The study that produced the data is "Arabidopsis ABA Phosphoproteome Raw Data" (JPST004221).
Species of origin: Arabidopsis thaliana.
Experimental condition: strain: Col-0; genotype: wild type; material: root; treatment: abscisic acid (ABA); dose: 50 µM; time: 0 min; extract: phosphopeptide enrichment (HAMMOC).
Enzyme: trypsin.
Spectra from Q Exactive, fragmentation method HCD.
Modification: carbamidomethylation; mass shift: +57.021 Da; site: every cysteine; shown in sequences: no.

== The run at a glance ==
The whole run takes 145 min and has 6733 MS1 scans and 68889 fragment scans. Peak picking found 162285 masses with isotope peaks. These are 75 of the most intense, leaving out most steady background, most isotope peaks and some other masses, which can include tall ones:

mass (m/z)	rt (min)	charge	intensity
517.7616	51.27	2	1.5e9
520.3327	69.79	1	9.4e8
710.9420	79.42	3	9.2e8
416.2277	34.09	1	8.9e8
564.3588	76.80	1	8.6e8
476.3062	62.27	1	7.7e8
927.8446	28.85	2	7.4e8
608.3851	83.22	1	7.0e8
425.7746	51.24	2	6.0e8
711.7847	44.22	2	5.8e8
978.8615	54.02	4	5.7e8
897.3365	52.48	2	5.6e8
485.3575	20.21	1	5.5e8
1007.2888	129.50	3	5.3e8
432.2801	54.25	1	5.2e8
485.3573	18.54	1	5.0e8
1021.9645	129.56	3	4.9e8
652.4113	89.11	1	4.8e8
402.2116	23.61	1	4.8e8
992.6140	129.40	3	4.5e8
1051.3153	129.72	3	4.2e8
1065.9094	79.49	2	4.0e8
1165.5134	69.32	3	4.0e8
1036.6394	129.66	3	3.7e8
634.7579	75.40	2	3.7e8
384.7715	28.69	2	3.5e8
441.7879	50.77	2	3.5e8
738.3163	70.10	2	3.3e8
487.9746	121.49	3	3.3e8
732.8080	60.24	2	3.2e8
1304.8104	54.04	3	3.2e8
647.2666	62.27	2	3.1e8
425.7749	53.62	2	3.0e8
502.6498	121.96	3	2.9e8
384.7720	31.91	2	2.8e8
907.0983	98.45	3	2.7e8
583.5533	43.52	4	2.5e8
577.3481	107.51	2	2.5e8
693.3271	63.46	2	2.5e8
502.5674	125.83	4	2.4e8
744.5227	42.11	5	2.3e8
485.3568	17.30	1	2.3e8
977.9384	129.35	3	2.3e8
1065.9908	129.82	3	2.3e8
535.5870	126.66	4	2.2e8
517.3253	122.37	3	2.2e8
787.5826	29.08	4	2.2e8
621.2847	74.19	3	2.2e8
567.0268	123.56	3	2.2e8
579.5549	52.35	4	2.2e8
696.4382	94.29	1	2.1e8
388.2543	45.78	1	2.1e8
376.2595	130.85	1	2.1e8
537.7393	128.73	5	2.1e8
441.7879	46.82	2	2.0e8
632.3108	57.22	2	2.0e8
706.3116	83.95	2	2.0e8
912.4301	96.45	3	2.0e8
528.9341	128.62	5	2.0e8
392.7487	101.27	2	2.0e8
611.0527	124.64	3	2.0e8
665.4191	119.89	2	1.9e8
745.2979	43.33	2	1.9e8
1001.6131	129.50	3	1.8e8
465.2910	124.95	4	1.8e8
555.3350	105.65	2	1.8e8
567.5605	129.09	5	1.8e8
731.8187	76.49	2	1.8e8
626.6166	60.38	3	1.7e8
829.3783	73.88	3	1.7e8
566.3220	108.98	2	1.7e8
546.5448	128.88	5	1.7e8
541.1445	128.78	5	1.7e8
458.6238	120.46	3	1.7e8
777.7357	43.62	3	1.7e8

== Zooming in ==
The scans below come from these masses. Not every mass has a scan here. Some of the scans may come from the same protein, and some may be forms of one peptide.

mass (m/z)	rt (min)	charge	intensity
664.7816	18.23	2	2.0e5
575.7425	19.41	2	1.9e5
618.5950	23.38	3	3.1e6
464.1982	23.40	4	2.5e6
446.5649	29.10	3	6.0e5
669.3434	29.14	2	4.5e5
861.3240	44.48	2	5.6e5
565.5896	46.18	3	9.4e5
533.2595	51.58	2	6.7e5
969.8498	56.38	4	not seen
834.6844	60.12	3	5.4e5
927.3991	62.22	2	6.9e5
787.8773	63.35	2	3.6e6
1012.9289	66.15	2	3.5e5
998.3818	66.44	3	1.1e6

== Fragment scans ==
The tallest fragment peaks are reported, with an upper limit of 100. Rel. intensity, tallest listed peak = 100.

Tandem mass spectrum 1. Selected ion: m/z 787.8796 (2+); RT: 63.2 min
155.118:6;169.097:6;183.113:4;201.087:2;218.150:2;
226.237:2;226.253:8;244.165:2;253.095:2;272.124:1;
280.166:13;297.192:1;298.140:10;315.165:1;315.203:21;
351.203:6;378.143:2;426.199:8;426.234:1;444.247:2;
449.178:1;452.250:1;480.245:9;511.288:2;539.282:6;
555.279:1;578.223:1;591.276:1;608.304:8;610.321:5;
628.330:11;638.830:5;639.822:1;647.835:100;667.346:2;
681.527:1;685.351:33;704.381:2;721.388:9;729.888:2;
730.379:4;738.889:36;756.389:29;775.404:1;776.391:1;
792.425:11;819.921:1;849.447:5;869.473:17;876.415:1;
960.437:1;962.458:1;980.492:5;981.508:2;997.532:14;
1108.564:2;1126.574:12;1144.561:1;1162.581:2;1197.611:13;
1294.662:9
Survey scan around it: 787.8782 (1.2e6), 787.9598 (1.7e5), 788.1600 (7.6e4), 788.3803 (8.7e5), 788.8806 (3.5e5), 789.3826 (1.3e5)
Proposed sequence: S(ph)LPAEQLAGPSEPAK [very strong]
Source protein: NADPH:adrenodoxin oxidoreductase, mitochondrial (AT9943_LOCUS17308, A0A7G2F2M8)
Interpreted peaks:
y2+: 218.15
y3+: 315.20
y4+: 444.25
y6+: 628.33
y7+: 685.35
y8+: 756.39
y9+: 869.47
y10+: 997.53
y11+: 1126.57
y12+: 1197.61
y13+: 1294.66
y13++: 647.84
y14++: 704.38
b3+: 378.14
b4+: 449.18
b5+: 578.22
y3-H2O+: 297.19
y4-H2O+: 426.23
y6-H2O+: 610.32
y7-H2O+: 667.35
y11-H2O+: 1108.56
y11-NH3++: 555.28
y13-H2O++: 638.83
b2-H3PO4+: 183.11
b3-H3PO4+: 280.17
b4-H3PO4+: 351.20
b5-H3PO4+: 480.25
b6-H3PO4+: 608.30
b7-H3PO4+: 721.39
b8-H3PO4+: 792.43
b9-H3PO4+: 849.45
b12-H3PO4+: 1162.58
a2+: 253.10
precursor-H3PO4++: 738.89
int(PA): 169.10
int(AE): 201.09
int(PAE): 298.14
int(PAEQ): 426.20
int(PAEQL): 539.28

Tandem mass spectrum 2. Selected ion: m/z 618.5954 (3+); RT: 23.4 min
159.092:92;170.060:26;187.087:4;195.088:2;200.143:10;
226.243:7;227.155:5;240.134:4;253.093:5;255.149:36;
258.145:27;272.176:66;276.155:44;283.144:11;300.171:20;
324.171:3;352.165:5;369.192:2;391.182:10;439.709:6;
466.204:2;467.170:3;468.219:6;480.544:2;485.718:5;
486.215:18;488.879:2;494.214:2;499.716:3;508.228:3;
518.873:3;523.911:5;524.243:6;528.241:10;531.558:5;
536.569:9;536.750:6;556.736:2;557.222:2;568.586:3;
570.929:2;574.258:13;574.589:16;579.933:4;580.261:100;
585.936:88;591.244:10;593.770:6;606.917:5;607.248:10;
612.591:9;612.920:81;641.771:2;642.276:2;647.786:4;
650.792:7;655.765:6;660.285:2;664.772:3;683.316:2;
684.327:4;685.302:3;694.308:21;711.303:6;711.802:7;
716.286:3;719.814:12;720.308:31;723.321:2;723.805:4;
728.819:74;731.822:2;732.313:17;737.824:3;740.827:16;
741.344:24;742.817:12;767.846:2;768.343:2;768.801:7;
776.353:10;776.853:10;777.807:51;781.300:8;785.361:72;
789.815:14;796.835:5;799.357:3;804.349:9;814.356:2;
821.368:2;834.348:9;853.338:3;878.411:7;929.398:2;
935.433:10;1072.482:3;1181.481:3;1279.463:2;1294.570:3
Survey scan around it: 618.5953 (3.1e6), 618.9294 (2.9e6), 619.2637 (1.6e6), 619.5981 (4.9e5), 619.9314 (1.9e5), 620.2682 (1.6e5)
Proposed sequence: WLS(ph)SNNHGHGGVHDEK [strong]; or WLSS(ph)NNHGHGGVHDEK [very weak]
Source protein: ADP-ribosylation factor GTPase-activating protein AGD3 (AGD3, Q5W7F2)
Interpreted peaks (first sequence):
y2+: 276.16
y3+: 391.18
y4+: 528.24
y6+: 684.33
y8+: 878.41
y8++: 439.71
y9+: 935.43
y9++: 468.22
y10+: 1072.48
y10++: 536.75
y11++: 593.77
y12++: 650.79
y13++: 694.31
y14++: 777.81
y14+++: 518.87
y15++: 834.35
b2+: 300.17
b3+: 467.17
b9++: 557.22
b14++: 789.82
y2-H2O+: 258.15
y3-H2O++: 187.09
y12-NH3++: 642.28
y13-H2O++: 685.30
y14-H3PO4++: 728.82
y14-H2O++: 768.80
y15-H3PO4++: 785.36
b3-H3PO4+: 369.19
b7-H3PO4+: 821.37
b9-H3PO4++: 508.23
b13-H3PO4++: 683.32
b14-H3PO4++: 740.83
b14-NH3++: 781.30
a2+: 272.18
precursor-H3PO4+++: 585.94
precursor-H2O+++: 612.59
precursor-NH3+++: 612.92
int(HG): 195.09
int(HD): 253.09
imm. W: 159.09

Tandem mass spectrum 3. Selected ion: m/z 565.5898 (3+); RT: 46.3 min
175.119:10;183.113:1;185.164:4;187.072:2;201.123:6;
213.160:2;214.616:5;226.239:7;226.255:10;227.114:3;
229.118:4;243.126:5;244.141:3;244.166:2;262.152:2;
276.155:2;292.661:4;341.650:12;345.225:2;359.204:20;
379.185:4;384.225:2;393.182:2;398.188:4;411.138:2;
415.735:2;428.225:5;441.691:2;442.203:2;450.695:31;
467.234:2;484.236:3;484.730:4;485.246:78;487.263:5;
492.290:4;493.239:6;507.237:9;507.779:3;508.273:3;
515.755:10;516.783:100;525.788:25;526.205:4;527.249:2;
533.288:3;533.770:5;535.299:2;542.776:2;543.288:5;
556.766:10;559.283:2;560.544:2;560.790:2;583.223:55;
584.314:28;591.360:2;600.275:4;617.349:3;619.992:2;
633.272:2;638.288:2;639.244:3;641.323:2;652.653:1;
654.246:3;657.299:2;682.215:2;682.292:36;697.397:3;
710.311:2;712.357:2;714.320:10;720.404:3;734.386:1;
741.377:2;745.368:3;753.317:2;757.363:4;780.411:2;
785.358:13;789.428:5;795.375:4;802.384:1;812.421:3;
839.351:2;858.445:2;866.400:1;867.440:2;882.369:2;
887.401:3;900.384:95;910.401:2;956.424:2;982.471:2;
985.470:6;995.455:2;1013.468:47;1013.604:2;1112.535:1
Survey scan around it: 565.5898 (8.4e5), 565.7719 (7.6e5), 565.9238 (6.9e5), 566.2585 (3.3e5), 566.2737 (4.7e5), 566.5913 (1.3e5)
Proposed sequence: SYITGCIEVRSS(ph)SR [very weak]; or SYITGCIEVRS(ph)SSR [very weak]; or SYITGCIEVRSSS(ph)R [very weak]
Source protein: Uncharacterized protein (AXX17_At5g37220, A0A178UCD6), if the peptide is right
Interpreted peaks (first sequence):
y1+: 175.12
y2+: 262.15
y7+: 900.38
y7++: 450.70
y8+: 1013.47
y8++: 507.24
b6+: 682.29
b7+: 795.38
y2-H2O+: 244.14
y3-H2O+: 411.14
y7-H2O+: 882.37
y7-H2O++: 441.69
y8-H2O+: 995.46
y11-H2O++: 657.30
y12-NH3++: 714.32

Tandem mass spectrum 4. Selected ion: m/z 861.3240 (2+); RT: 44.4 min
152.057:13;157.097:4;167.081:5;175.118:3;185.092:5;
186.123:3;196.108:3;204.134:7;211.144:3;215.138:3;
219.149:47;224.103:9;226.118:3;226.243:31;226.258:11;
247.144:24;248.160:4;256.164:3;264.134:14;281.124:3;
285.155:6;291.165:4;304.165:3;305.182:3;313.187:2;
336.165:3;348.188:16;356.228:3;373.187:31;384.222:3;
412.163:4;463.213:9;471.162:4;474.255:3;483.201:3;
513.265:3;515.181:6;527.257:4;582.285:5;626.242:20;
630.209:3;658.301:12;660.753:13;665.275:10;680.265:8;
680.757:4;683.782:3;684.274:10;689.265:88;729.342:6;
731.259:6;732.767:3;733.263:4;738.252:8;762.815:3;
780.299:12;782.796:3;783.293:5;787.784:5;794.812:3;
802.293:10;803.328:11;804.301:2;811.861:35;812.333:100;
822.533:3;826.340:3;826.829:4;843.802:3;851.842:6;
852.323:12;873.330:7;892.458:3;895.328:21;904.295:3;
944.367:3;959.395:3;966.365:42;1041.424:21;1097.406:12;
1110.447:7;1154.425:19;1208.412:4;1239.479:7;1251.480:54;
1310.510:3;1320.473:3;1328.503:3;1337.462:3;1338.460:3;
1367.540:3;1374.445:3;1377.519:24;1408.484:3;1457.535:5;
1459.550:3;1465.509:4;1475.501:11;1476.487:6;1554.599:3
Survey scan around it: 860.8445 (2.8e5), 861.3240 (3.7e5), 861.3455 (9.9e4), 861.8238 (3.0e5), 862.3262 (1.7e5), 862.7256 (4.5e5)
Proposed sequence: FVGS(ph)PGMADDSDDGSGK [very strong]
Source protein: Interactor of constitutive active ROPs 4 (ICR4, Q9M9F9)
Interpreted peaks:
y2+: 204.13
y3+: 291.17
y4+: 348.19
y5+: 463.21
y7+: 665.28
y8+: 780.30
y9+: 895.33
y10+: 966.37
y11+: 1097.41
y12+: 1154.43
y13+: 1251.48
y13++: 626.24
y15+: 1475.50
y15++: 738.25
y16++: 787.78
b2+: 247.14
b3+: 304.17
b4+: 471.16
b13+: 1374.45
y2-H2O+: 186.12
y14-H3PO4++: 660.75
y15-H3PO4+: 1377.52
y15-H3PO4++: 689.27
b4-H3PO4+: 373.19
b6-H3PO4+: 527.26
b7-H3PO4+: 658.30
b8-H3PO4+: 729.34
b10-H3PO4+: 959.40
a2+: 219.15
precursor-H3PO4++: 812.33
precursor-H2O++: 852.32
int(VG): 157.10

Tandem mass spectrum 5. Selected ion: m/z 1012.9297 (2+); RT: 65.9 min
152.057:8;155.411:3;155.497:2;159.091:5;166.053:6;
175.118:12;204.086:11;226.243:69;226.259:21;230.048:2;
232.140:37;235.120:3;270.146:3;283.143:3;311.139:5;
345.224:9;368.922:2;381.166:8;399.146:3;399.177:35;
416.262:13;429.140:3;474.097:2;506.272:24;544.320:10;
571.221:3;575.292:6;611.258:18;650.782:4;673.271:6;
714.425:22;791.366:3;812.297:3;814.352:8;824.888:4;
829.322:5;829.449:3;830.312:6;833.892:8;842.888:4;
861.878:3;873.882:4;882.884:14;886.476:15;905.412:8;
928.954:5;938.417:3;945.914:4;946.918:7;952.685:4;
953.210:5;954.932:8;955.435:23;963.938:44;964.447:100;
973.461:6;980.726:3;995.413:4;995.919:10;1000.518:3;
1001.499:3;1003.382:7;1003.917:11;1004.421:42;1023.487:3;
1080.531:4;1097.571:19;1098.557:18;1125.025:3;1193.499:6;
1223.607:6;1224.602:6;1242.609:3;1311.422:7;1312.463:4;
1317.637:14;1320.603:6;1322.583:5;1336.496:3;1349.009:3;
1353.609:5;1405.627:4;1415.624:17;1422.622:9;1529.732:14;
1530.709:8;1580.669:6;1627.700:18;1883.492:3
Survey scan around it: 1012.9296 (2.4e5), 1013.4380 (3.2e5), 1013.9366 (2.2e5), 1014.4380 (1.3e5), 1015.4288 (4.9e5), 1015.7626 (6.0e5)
Proposed sequence: WGS(ph)NGSNGSPN(deam)GDGIQAIGR [weak]; or WGSNGSNGS(ph)PNGDGIQAIGR as its M+1 isotope [very weak]; or WGS(ph)N(deam)GSNGSPNGDGIQAIGR [very weak]; or WGS(ph)NGSN(deam)GSPNGDGIQAIGR [very weak]
Source protein: ADP-ribosylation factor GTPase-activating protein AGD3 (AGD3, Q5W7F2)
Interpreted peaks (first sequence):
y1+: 175.12
y2+: 232.14
y3+: 345.22
y4+: 416.26
y5+: 544.32
y7+: 714.43
y8+: 829.45
y9+: 886.48
y10+: 1001.50
y11+: 1098.56
y13+: 1242.61
b13+: 1311.42
y11-H2O+: 1080.53
y13-H2O+: 1224.60
b6-H3PO4+: 571.22
b9-H3PO4+: 829.32
precursor-H3PO4++: 963.94
precursor-H2O++: 1003.92
precursor-NH3++: 1004.42
imm. W: 159.09
precursor-H3PO4++ M+1: 964.45

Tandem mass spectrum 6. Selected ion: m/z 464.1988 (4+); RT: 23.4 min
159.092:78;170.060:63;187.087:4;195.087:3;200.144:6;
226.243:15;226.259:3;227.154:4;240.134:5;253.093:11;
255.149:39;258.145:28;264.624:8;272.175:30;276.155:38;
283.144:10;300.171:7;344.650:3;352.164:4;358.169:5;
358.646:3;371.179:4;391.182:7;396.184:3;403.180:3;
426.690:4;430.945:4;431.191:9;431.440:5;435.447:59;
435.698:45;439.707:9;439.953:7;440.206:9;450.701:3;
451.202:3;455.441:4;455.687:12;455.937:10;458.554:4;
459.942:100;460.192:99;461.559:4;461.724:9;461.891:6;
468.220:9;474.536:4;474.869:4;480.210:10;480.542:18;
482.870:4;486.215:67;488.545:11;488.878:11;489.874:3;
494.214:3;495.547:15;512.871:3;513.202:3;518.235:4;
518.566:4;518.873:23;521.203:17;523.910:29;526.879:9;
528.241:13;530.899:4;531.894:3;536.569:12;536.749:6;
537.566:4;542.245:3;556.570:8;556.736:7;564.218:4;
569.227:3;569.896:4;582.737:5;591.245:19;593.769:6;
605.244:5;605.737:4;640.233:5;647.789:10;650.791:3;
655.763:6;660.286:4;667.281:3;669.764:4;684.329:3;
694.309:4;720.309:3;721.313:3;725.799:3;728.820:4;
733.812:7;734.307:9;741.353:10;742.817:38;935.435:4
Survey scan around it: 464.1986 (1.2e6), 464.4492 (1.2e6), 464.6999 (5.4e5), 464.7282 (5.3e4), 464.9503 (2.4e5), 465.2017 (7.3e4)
The same neutral mass as scan 2, in a different charge state and at about the same time. Recurring here: scan 2's y8++, y9+, y9++, y10++, y11++, y12++, y13++ and y14+++.
Proposed sequence: WLS(ph)SNNHGHGGVHDEK [strong]; or WLSS(ph)NNHGHGGVHDEK [very weak]
Source protein: ADP-ribosylation factor GTPase-activating protein AGD3 (AGD3, Q5W7F2)
Interpreted peaks (first sequence):
y2+: 276.16
y3+: 391.18
y4+: 528.24
y4++: 264.62
y6+: 684.33
y7+: 741.35
y7++: 371.18
y8++: 439.71
y9+: 935.44
y9++: 468.22
y10++: 536.75
y10+++: 358.17
y11++: 593.77
y11+++: 396.18
y12++: 650.79
y13++: 694.31
y14+++: 518.87
y15+++: 556.57
b2+: 300.17
b14+++: 526.88
b15+++: 569.90
y2-H2O+: 258.15
y3-H2O++: 187.09
y8-NH3++: 431.19
y14-H3PO4++: 728.82
a2+: 272.18
precursor-NH3++++: 459.94
int(VHD): 352.16
imm. W: 159.09
y8++ M+1: 440.21
precursor-NH3++++ M+1: 460.19

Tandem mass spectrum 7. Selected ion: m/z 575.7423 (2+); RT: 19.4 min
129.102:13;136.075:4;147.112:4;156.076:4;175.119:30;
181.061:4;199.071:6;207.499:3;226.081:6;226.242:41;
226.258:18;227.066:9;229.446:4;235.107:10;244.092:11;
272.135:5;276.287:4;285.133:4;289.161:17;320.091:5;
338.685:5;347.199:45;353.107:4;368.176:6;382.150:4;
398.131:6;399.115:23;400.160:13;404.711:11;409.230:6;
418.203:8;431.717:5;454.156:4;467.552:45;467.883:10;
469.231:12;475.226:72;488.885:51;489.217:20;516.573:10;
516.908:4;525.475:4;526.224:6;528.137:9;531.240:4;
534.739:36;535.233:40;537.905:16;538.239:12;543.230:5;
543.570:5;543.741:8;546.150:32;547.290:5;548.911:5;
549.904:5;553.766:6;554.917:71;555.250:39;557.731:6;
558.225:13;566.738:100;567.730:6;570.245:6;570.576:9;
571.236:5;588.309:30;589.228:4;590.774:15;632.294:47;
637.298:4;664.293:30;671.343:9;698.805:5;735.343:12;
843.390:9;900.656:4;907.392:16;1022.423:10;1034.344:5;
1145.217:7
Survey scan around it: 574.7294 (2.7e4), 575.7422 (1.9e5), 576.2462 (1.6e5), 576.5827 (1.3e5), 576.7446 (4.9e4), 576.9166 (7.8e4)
Proposed sequence: QDGDM(ox)LGENR [very strong]
Source protein: Jacalin-related lectin 20 (JAL20, O80998)
Interpreted peaks:
y1+: 175.12
y2+: 289.16
y3+: 418.20
y4+: 475.23
y5+: 588.31
y6+: 735.34
y6++: 368.18
y8+: 907.39
y9+: 1022.42
b2+: 244.09
y2-NH3+: 272.14
y6-CH4SO+: 671.34
y8-CH4SO+: 843.39
b2-H2O+: 226.08
b2-NH3+: 227.07
b4-H2O+: 398.13
b4-NH3+: 399.12
b5-NH3+: 546.15
precursor-CH4SO++: 543.74
precursor-H2O++: 566.74
int(GDM(ox)): 320.09

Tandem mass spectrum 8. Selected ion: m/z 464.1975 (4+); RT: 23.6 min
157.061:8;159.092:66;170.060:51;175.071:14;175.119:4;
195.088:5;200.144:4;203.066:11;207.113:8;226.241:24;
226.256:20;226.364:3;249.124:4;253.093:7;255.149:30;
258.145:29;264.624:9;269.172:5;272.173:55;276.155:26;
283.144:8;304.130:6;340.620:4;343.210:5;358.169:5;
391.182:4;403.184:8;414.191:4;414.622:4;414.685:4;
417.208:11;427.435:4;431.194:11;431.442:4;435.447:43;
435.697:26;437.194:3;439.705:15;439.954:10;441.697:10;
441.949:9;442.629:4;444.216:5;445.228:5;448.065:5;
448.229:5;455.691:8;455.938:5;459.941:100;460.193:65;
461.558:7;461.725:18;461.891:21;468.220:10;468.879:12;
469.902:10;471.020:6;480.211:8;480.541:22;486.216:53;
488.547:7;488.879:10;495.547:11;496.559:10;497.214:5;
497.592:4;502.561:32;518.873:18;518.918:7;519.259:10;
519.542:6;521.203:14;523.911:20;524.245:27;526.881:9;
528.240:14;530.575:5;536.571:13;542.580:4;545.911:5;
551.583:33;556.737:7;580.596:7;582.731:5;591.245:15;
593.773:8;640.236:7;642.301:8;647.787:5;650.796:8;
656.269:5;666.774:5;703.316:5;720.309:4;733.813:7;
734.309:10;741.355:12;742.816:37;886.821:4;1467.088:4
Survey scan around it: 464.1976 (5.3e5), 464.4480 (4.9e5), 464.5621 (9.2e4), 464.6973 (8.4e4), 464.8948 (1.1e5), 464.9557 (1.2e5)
Same neutral mass as scan 2, in a different charge state and at about the same time. The peaks in common include scan 2's y2+, y3+, y4+, y8++, y9++, y11++, y12++ and y14+++.
Proposed sequence: WLS(ph)SNNHGHGGVHDEK [weak]; or WLSS(ph)NNHGHGGVHDEK [weak]
Source protein: ADP-ribosylation factor GTPase-activating protein AGD3 (AGD3, Q5W7F2)
Interpreted peaks (first sequence):
y2+: 276.16
y3+: 391.18
y4+: 528.24
y4++: 264.62
y7+: 741.36
y8++: 439.71
y9++: 468.22
y10+++: 358.17
y11++: 593.77
y12++: 650.80
y14+++: 518.87
b14+++: 526.88
y2-H2O+: 258.15
y8-NH3++: 431.19
a2+: 272.17
precursor-NH3++++: 459.94
imm. W: 159.09
precursor-NH3++++ M+1: 460.19

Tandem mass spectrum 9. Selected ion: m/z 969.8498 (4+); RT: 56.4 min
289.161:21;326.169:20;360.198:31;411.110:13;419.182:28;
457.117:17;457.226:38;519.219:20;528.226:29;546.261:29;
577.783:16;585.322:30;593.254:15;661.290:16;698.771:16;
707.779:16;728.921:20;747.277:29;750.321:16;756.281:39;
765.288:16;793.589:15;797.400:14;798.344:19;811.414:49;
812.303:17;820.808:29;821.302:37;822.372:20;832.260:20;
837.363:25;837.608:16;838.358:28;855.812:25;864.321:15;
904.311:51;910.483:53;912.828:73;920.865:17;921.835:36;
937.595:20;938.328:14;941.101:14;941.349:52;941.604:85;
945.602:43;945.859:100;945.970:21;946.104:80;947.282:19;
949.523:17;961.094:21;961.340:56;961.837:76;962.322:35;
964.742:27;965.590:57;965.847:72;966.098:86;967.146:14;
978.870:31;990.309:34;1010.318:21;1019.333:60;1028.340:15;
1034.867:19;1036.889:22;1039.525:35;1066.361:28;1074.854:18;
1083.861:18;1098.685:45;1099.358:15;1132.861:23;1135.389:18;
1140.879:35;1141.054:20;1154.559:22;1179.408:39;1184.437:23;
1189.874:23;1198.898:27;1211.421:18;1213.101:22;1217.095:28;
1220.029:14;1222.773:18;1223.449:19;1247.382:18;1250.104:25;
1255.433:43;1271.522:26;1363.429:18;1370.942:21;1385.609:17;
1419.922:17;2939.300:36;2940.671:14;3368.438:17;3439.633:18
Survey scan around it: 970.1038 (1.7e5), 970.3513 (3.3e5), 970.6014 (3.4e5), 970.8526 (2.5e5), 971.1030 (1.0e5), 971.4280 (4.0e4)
Proposed sequence: no reliable match

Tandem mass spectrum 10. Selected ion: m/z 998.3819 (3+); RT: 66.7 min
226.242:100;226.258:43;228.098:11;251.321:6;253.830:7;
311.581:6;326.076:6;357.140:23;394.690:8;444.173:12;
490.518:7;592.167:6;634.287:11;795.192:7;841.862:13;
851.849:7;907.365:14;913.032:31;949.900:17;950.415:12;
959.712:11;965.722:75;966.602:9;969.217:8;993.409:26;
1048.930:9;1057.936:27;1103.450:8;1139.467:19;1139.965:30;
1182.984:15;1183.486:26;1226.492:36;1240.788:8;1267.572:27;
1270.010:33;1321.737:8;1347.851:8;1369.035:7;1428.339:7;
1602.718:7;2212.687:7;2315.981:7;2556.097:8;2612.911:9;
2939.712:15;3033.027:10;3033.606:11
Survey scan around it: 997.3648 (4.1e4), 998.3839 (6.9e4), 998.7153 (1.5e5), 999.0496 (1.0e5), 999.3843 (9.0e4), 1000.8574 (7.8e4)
Proposed sequence: SAS(ph)ESSSYESSEYDHPTTEEFVCER [moderate]; or S(ph)ASESSSYESSEYDHPTTEEFVCER [very weak]
Source protein: ADP-ribosylation factor GTPase-activating protein AGD3 (AGD3, Q5W7F2)
Interpreted peaks (first sequence):
y10+: 1267.57
y10++: 634.29
y13++: 841.86
y15++: 949.90
y16++: 993.41
y17++: 1057.94
y18++: 1139.47
y19++: 1182.98
y20++: 1226.49
y21++: 1270.01
b3+: 326.08
y7-H2O+: 950.42
y17-H2O++: 1048.93
b3-H3PO4+: 228.10
b4-H3PO4+: 357.14
b5-H3PO4+: 444.17
precursor-H3PO4+++: 965.72
y18++ M+1: 1139.97
y19++ M+1: 1183.49

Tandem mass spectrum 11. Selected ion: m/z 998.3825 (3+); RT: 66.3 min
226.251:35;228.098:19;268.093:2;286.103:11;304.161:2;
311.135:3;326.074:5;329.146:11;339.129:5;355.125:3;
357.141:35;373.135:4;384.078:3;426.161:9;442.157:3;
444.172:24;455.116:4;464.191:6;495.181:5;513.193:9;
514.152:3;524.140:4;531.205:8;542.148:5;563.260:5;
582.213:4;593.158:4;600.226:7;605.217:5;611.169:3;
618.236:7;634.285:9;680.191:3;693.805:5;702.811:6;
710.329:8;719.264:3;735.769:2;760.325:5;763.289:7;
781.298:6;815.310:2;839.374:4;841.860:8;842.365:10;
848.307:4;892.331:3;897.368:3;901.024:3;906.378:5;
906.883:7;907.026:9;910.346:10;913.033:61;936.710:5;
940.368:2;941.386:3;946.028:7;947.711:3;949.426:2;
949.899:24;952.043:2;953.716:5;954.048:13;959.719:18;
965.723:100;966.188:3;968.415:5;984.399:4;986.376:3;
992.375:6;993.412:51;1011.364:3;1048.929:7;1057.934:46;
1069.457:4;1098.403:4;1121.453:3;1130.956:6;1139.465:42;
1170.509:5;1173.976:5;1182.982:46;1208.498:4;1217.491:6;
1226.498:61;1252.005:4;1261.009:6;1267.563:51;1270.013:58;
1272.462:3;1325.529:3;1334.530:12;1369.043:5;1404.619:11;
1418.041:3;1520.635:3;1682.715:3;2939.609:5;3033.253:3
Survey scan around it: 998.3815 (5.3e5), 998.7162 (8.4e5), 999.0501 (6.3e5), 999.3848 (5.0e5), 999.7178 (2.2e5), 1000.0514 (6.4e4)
Proposed sequence: SAS(ph)ESSSYESSEYDHPTTEEFVCER [strong]; or S(ph)ASESSSYESSEYDHPTTEEFVCER [very weak]
Source protein: ADP-ribosylation factor GTPase-activating protein AGD3 (AGD3, Q5W7F2)
Interpreted peaks (first sequence):
y2+: 304.16
y3+: 464.19
y4+: 563.26
y5+: 710.33
y6+: 839.37
y7+: 968.42
y8+: 1069.46
y9+: 1170.51
y10+: 1267.56
y10++: 634.29
y11+: 1404.62
y11++: 702.81
y12++: 760.33
y13+: 1682.72
y13++: 841.86
y14++: 906.38
y15++: 949.90
y16++: 993.41
y17++: 1057.93
y18++: 1139.47
y19++: 1182.98
y20++: 1226.50
y21++: 1270.01
y22++: 1334.53
y23++: 1418.04
b3+: 326.07
b4+: 455.12
b5+: 542.15
y11-H2O++: 693.81
y14-H2O++: 897.37
y15-NH3++: 941.39
y16-H2O++: 984.40
y17-H2O++: 1048.93
y18-NH3++: 1130.96
y19-H2O++: 1173.98
y20-H2O++: 1217.49
y21-H2O++: 1261.01
y22-H2O++: 1325.53
y23-H3PO4++: 1369.04
b3-H3PO4+: 228.10
b4-H3PO4+: 357.14
b5-H3PO4+: 444.17
b5-H2O+: 524.14
b6-H3PO4+: 531.21
b6-H2O+: 611.17
b7-H3PO4+: 618.24
b8-H3PO4+: 781.30
b9-H3PO4+: 910.35
a5+: 514.15
precursor-H3PO4+++: 965.72
precursor-H2O+++: 992.38
int(S(ph)ES): 384.08
y13++ M+1: 842.37
y14++ M+1: 906.88

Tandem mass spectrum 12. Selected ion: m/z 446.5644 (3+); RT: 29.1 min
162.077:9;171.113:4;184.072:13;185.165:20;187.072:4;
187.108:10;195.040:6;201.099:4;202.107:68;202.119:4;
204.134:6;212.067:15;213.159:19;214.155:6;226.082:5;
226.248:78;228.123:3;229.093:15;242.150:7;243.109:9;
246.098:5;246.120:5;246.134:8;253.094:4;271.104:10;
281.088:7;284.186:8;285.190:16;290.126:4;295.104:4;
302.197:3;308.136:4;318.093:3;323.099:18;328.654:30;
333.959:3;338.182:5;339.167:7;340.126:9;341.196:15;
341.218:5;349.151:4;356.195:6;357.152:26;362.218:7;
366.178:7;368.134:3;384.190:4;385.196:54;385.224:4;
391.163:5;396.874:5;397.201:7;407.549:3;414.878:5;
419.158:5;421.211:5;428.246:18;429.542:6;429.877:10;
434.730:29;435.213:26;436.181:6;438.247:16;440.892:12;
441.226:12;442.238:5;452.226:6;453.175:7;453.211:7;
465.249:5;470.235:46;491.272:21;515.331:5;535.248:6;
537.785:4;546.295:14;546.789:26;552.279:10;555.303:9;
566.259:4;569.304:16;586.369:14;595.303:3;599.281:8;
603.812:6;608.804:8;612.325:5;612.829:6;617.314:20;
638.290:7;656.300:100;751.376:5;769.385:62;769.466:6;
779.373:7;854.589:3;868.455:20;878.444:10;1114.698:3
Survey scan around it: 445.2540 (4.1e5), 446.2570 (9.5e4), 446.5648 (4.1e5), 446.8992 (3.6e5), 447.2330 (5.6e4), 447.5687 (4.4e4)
Proposed sequence: NNQLVLGEEHGK [very strong]
Source protein: Jacalin-related lectin 20 (JAL20, O80998)
Interpreted peaks:
y2+: 204.13
y3+: 341.20
y5+: 599.28
y6+: 656.30
y6++: 328.65
y7+: 769.39
y7++: 385.20
y8++: 434.73
y9++: 491.27
y10++: 555.30
y11++: 612.33
b2+: 229.09
b3+: 357.15
b4+: 470.24
b5+: 569.30
b8+: 868.46
y2-NH3+: 187.11
y6-H2O+: 638.29
y7-H2O+: 751.38
y10-H2O++: 546.30
y10-NH3++: 546.79
y11-NH3++: 603.81
b2-NH3+: 212.07
b3-NH3+: 340.13
b4-H2O+: 452.23
b4-NH3+: 453.21
b5-NH3+: 552.28
a2+: 201.10
a4+: 442.24
precursor-NH3+++: 440.89
int(LG): 171.11
int(LV-CO): 185.17
int(GE): 187.07
int(LV): 213.16
int(QL-CO): 214.16
int(QL): 242.15
int(NQ): 243.11
int(QLV): 341.22
int(NQL): 356.20
int(GEEH): 453.18
precursor-NH3+++ M+1: 441.23
y11++ M+1: 612.83

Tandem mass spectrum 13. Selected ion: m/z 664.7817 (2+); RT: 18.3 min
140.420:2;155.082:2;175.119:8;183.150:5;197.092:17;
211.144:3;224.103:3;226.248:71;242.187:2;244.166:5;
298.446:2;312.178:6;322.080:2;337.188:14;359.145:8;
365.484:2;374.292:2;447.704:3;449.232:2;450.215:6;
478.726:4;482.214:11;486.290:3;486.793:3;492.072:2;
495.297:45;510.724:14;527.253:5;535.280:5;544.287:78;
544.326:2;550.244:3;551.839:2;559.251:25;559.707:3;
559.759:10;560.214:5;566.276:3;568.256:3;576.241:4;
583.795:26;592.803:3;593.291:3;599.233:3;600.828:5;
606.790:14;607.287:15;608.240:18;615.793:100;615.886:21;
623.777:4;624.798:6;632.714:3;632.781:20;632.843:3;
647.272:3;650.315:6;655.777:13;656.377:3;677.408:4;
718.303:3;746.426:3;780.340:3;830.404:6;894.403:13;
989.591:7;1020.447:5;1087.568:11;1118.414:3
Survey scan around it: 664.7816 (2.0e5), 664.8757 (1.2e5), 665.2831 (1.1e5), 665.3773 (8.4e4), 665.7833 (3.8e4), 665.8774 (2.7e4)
Proposed sequence: LPGS(ph)PM(ox)GSGHHR [very strong]
Source protein: ADP-ribosylation factor GTPase-activating protein AGD3 (AGD3, Q5W7F2)
Interpreted peaks:
y1+: 175.12
y2+: 312.18
y3+: 449.23
y5+: 593.29
y6+: 650.32
y8+: 894.40
y8++: 447.70
y10+: 1118.41
y10++: 559.71
y11++: 608.24
b2+: 211.14
y8-CH4SO+: 830.40
y9-H3PO4++: 482.21
y10-H3PO4+: 1020.45
y10-H3PO4++: 510.72
y11-H3PO4++: 559.25
y11-CH4SO++: 576.24
y11-H2O++: 599.23
b4-H3PO4+: 337.19
a2+: 183.15
precursor-H3PO4++: 615.79
precursor-CH4SO++: 632.78
precursor-H2O++: 655.78
int(PGS(ph)): 322.08
y10++ M+1: 560.21

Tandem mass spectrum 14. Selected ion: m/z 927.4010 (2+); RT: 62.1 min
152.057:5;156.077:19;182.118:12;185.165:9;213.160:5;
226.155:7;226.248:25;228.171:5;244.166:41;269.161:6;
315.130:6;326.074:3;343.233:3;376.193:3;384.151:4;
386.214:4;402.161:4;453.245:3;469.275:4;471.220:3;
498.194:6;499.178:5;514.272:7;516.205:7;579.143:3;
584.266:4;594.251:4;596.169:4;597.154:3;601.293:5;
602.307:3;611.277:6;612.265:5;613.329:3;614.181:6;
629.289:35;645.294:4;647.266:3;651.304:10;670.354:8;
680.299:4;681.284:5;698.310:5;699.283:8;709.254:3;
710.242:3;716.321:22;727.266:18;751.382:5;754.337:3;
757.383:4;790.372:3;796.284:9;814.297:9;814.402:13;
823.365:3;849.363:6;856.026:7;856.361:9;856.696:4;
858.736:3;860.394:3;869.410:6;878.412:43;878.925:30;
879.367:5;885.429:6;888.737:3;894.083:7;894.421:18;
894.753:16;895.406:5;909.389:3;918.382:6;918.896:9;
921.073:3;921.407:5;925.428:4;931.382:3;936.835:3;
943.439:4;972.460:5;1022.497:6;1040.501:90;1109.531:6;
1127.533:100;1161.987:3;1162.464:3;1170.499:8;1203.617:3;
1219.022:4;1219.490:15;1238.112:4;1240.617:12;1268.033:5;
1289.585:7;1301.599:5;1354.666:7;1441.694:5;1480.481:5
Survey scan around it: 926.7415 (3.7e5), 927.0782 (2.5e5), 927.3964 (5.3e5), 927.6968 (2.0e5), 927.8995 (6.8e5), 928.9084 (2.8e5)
Proposed sequence: TGS(ph)SSNISPEGSGGSSLLH [weak]; or T(ph)GSSSNISPEGSGGSSLLH [weak]; or TGSS(ph)SNISPEGSGGSSLLH [very weak]
Source protein: ADP-ribosylation factor GTPase-activating protein AGD3 (AGD3, Q5W7F2)
Interpreted peaks (first sequence):
y1+: 156.08
y2+: 269.16
y4+: 469.28
y6+: 613.33
y7+: 670.35
y8+: 757.38
y9+: 814.40
y10+: 943.44
y11+: 1040.50
y12+: 1127.53
y13+: 1240.62
y14+: 1354.67
y15+: 1441.69
b3+: 326.07
b6+: 614.18
b7+: 727.27
b8+: 814.30
y10-H2O+: 925.43
y11-H2O+: 1022.50
y12-H2O+: 1109.53
b4-H3PO4+: 315.13
b5-H3PO4+: 402.16
b6-H3PO4+: 516.21
b6-H2O+: 596.17
b6-NH3+: 597.15
b7-H3PO4+: 629.29
b7-H2O+: 709.25
b7-NH3+: 710.24
b8-H3PO4+: 716.32
b8-H2O+: 796.28
precursor-H3PO4++: 878.41
precursor-NH3++: 918.90

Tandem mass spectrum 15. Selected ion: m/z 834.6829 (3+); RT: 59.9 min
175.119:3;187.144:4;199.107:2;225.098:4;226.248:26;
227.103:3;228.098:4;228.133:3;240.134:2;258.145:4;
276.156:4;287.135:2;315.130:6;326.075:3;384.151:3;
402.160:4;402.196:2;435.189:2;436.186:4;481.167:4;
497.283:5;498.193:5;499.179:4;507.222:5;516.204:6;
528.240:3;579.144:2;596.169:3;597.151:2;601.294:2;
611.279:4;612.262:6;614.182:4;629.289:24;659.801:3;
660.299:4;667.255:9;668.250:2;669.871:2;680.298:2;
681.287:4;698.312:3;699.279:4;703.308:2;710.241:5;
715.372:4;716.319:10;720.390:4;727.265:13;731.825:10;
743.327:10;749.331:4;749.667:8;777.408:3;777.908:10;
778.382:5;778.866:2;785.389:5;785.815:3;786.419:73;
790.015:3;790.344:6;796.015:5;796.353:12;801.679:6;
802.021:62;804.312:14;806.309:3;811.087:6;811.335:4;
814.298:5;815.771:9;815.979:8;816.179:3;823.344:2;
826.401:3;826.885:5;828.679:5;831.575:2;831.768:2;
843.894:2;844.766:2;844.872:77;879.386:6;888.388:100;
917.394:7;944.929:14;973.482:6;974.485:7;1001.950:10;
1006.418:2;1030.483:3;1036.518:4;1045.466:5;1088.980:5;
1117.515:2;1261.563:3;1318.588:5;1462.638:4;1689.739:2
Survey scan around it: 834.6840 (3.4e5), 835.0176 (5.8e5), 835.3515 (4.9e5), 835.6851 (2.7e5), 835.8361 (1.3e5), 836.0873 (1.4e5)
Proposed sequence: T(ph)GSSSNISPEGSGGSSLLHCACEK [moderate]; or TGS(ph)SSNISPEGSGGSSLLHCACEK [very weak]
Source protein: ADP-ribosylation factor GTPase-activating protein AGD3 (AGD3, Q5W7F2)
Interpreted peaks (first sequence):
y2+: 276.16
y3+: 436.19
y4+: 507.22
y5+: 667.26
y6+: 804.31
y7+: 917.39
y8+: 1030.48
y9+: 1117.52
y11+: 1261.56
y12+: 1318.59
y12++: 659.80
y13++: 703.31
y14+: 1462.64
y14++: 731.83
y15++: 796.35
y16++: 844.87
y17++: 888.39
y18++: 944.93
y19++: 1001.95
y20++: 1045.47
y21++: 1088.98
b3+: 326.08
b6+: 614.18
b7+: 727.27
b8+: 814.30
y2-H2O+: 258.15
y17-H2O++: 879.39
b3-H3PO4+: 228.10
b4-H3PO4+: 315.13
b5-H3PO4+: 402.16
b6-H3PO4+: 516.20
b6-H2O+: 596.17
b6-NH3+: 597.15
b7-H3PO4+: 629.29
b7-NH3+: 710.24
b8-H3PO4+: 716.32
precursor-H3PO4+++: 802.02
precursor-H2O+++: 828.68
int(PE-CO): 199.11
int(PE): 227.10
int(NI): 228.13
int(SSNI): 402.20
y12++ M+1: 660.30

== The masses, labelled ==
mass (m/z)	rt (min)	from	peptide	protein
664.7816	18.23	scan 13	LPGS(ph)PM(ox)GSGHHR	AGD3
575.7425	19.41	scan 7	QDGDM(ox)LGENR	JAL20
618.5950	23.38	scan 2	WLS(ph)SNNHGHGGVHDEK (site uncertain)	AGD3
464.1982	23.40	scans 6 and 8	WLS(ph)SNNHGHGGVHDEK (site uncertain)	AGD3
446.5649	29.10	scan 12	NNQLVLGEEHGK	JAL20
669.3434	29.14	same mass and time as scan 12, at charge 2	NNQLVLGEEHGK	JAL20
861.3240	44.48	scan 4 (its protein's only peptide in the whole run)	FVGS(ph)PGMADDSDDGSGK	ICR4 (rests on one peptide)
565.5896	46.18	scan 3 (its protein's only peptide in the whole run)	SYITGCIEVRSS(ph)SR (only a guess)	Uncharacterized protein (A0A178UCD6), if the peptide is right (rests on one peptide)
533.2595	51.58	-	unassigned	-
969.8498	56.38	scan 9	unassigned	-
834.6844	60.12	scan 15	T(ph)GSSSNISPEGSGGSSLLHCACEK (site uncertain)	AGD3
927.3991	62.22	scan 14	TGS(ph)SSNISPEGSGGSSLLH (site uncertain)	AGD3
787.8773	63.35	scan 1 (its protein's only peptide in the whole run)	S(ph)LPAEQLAGPSEPAK	NADPH:adrenodoxin oxidoreductase, mitochondrial (A0A7G2F2M8) (rests on one peptide)
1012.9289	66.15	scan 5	WGS(ph)NGSNGSPN(deam)GDGIQAIGR (modification uncertain)	AGD3
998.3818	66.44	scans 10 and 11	SAS(ph)ESSSYESSEYDHPTTEEFVCER (site uncertain)	AGD3

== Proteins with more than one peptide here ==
- Scans 2, 5, 6, 8, 10, 11, 13, 14 and 15: 6 peptides of ADP-ribosylation factor GTPase-activating protein AGD3 (AGD3, Q5W7F2). These scans cover residues 254-273, 357-372, 442-478 and 716-739 of its 827 residues.
- Scans 7 and 12: 2 peptides of Jacalin-related lectin 20 (JAL20, O80998). These scans cover residues 198-207 and 347-358 of its 449 residues.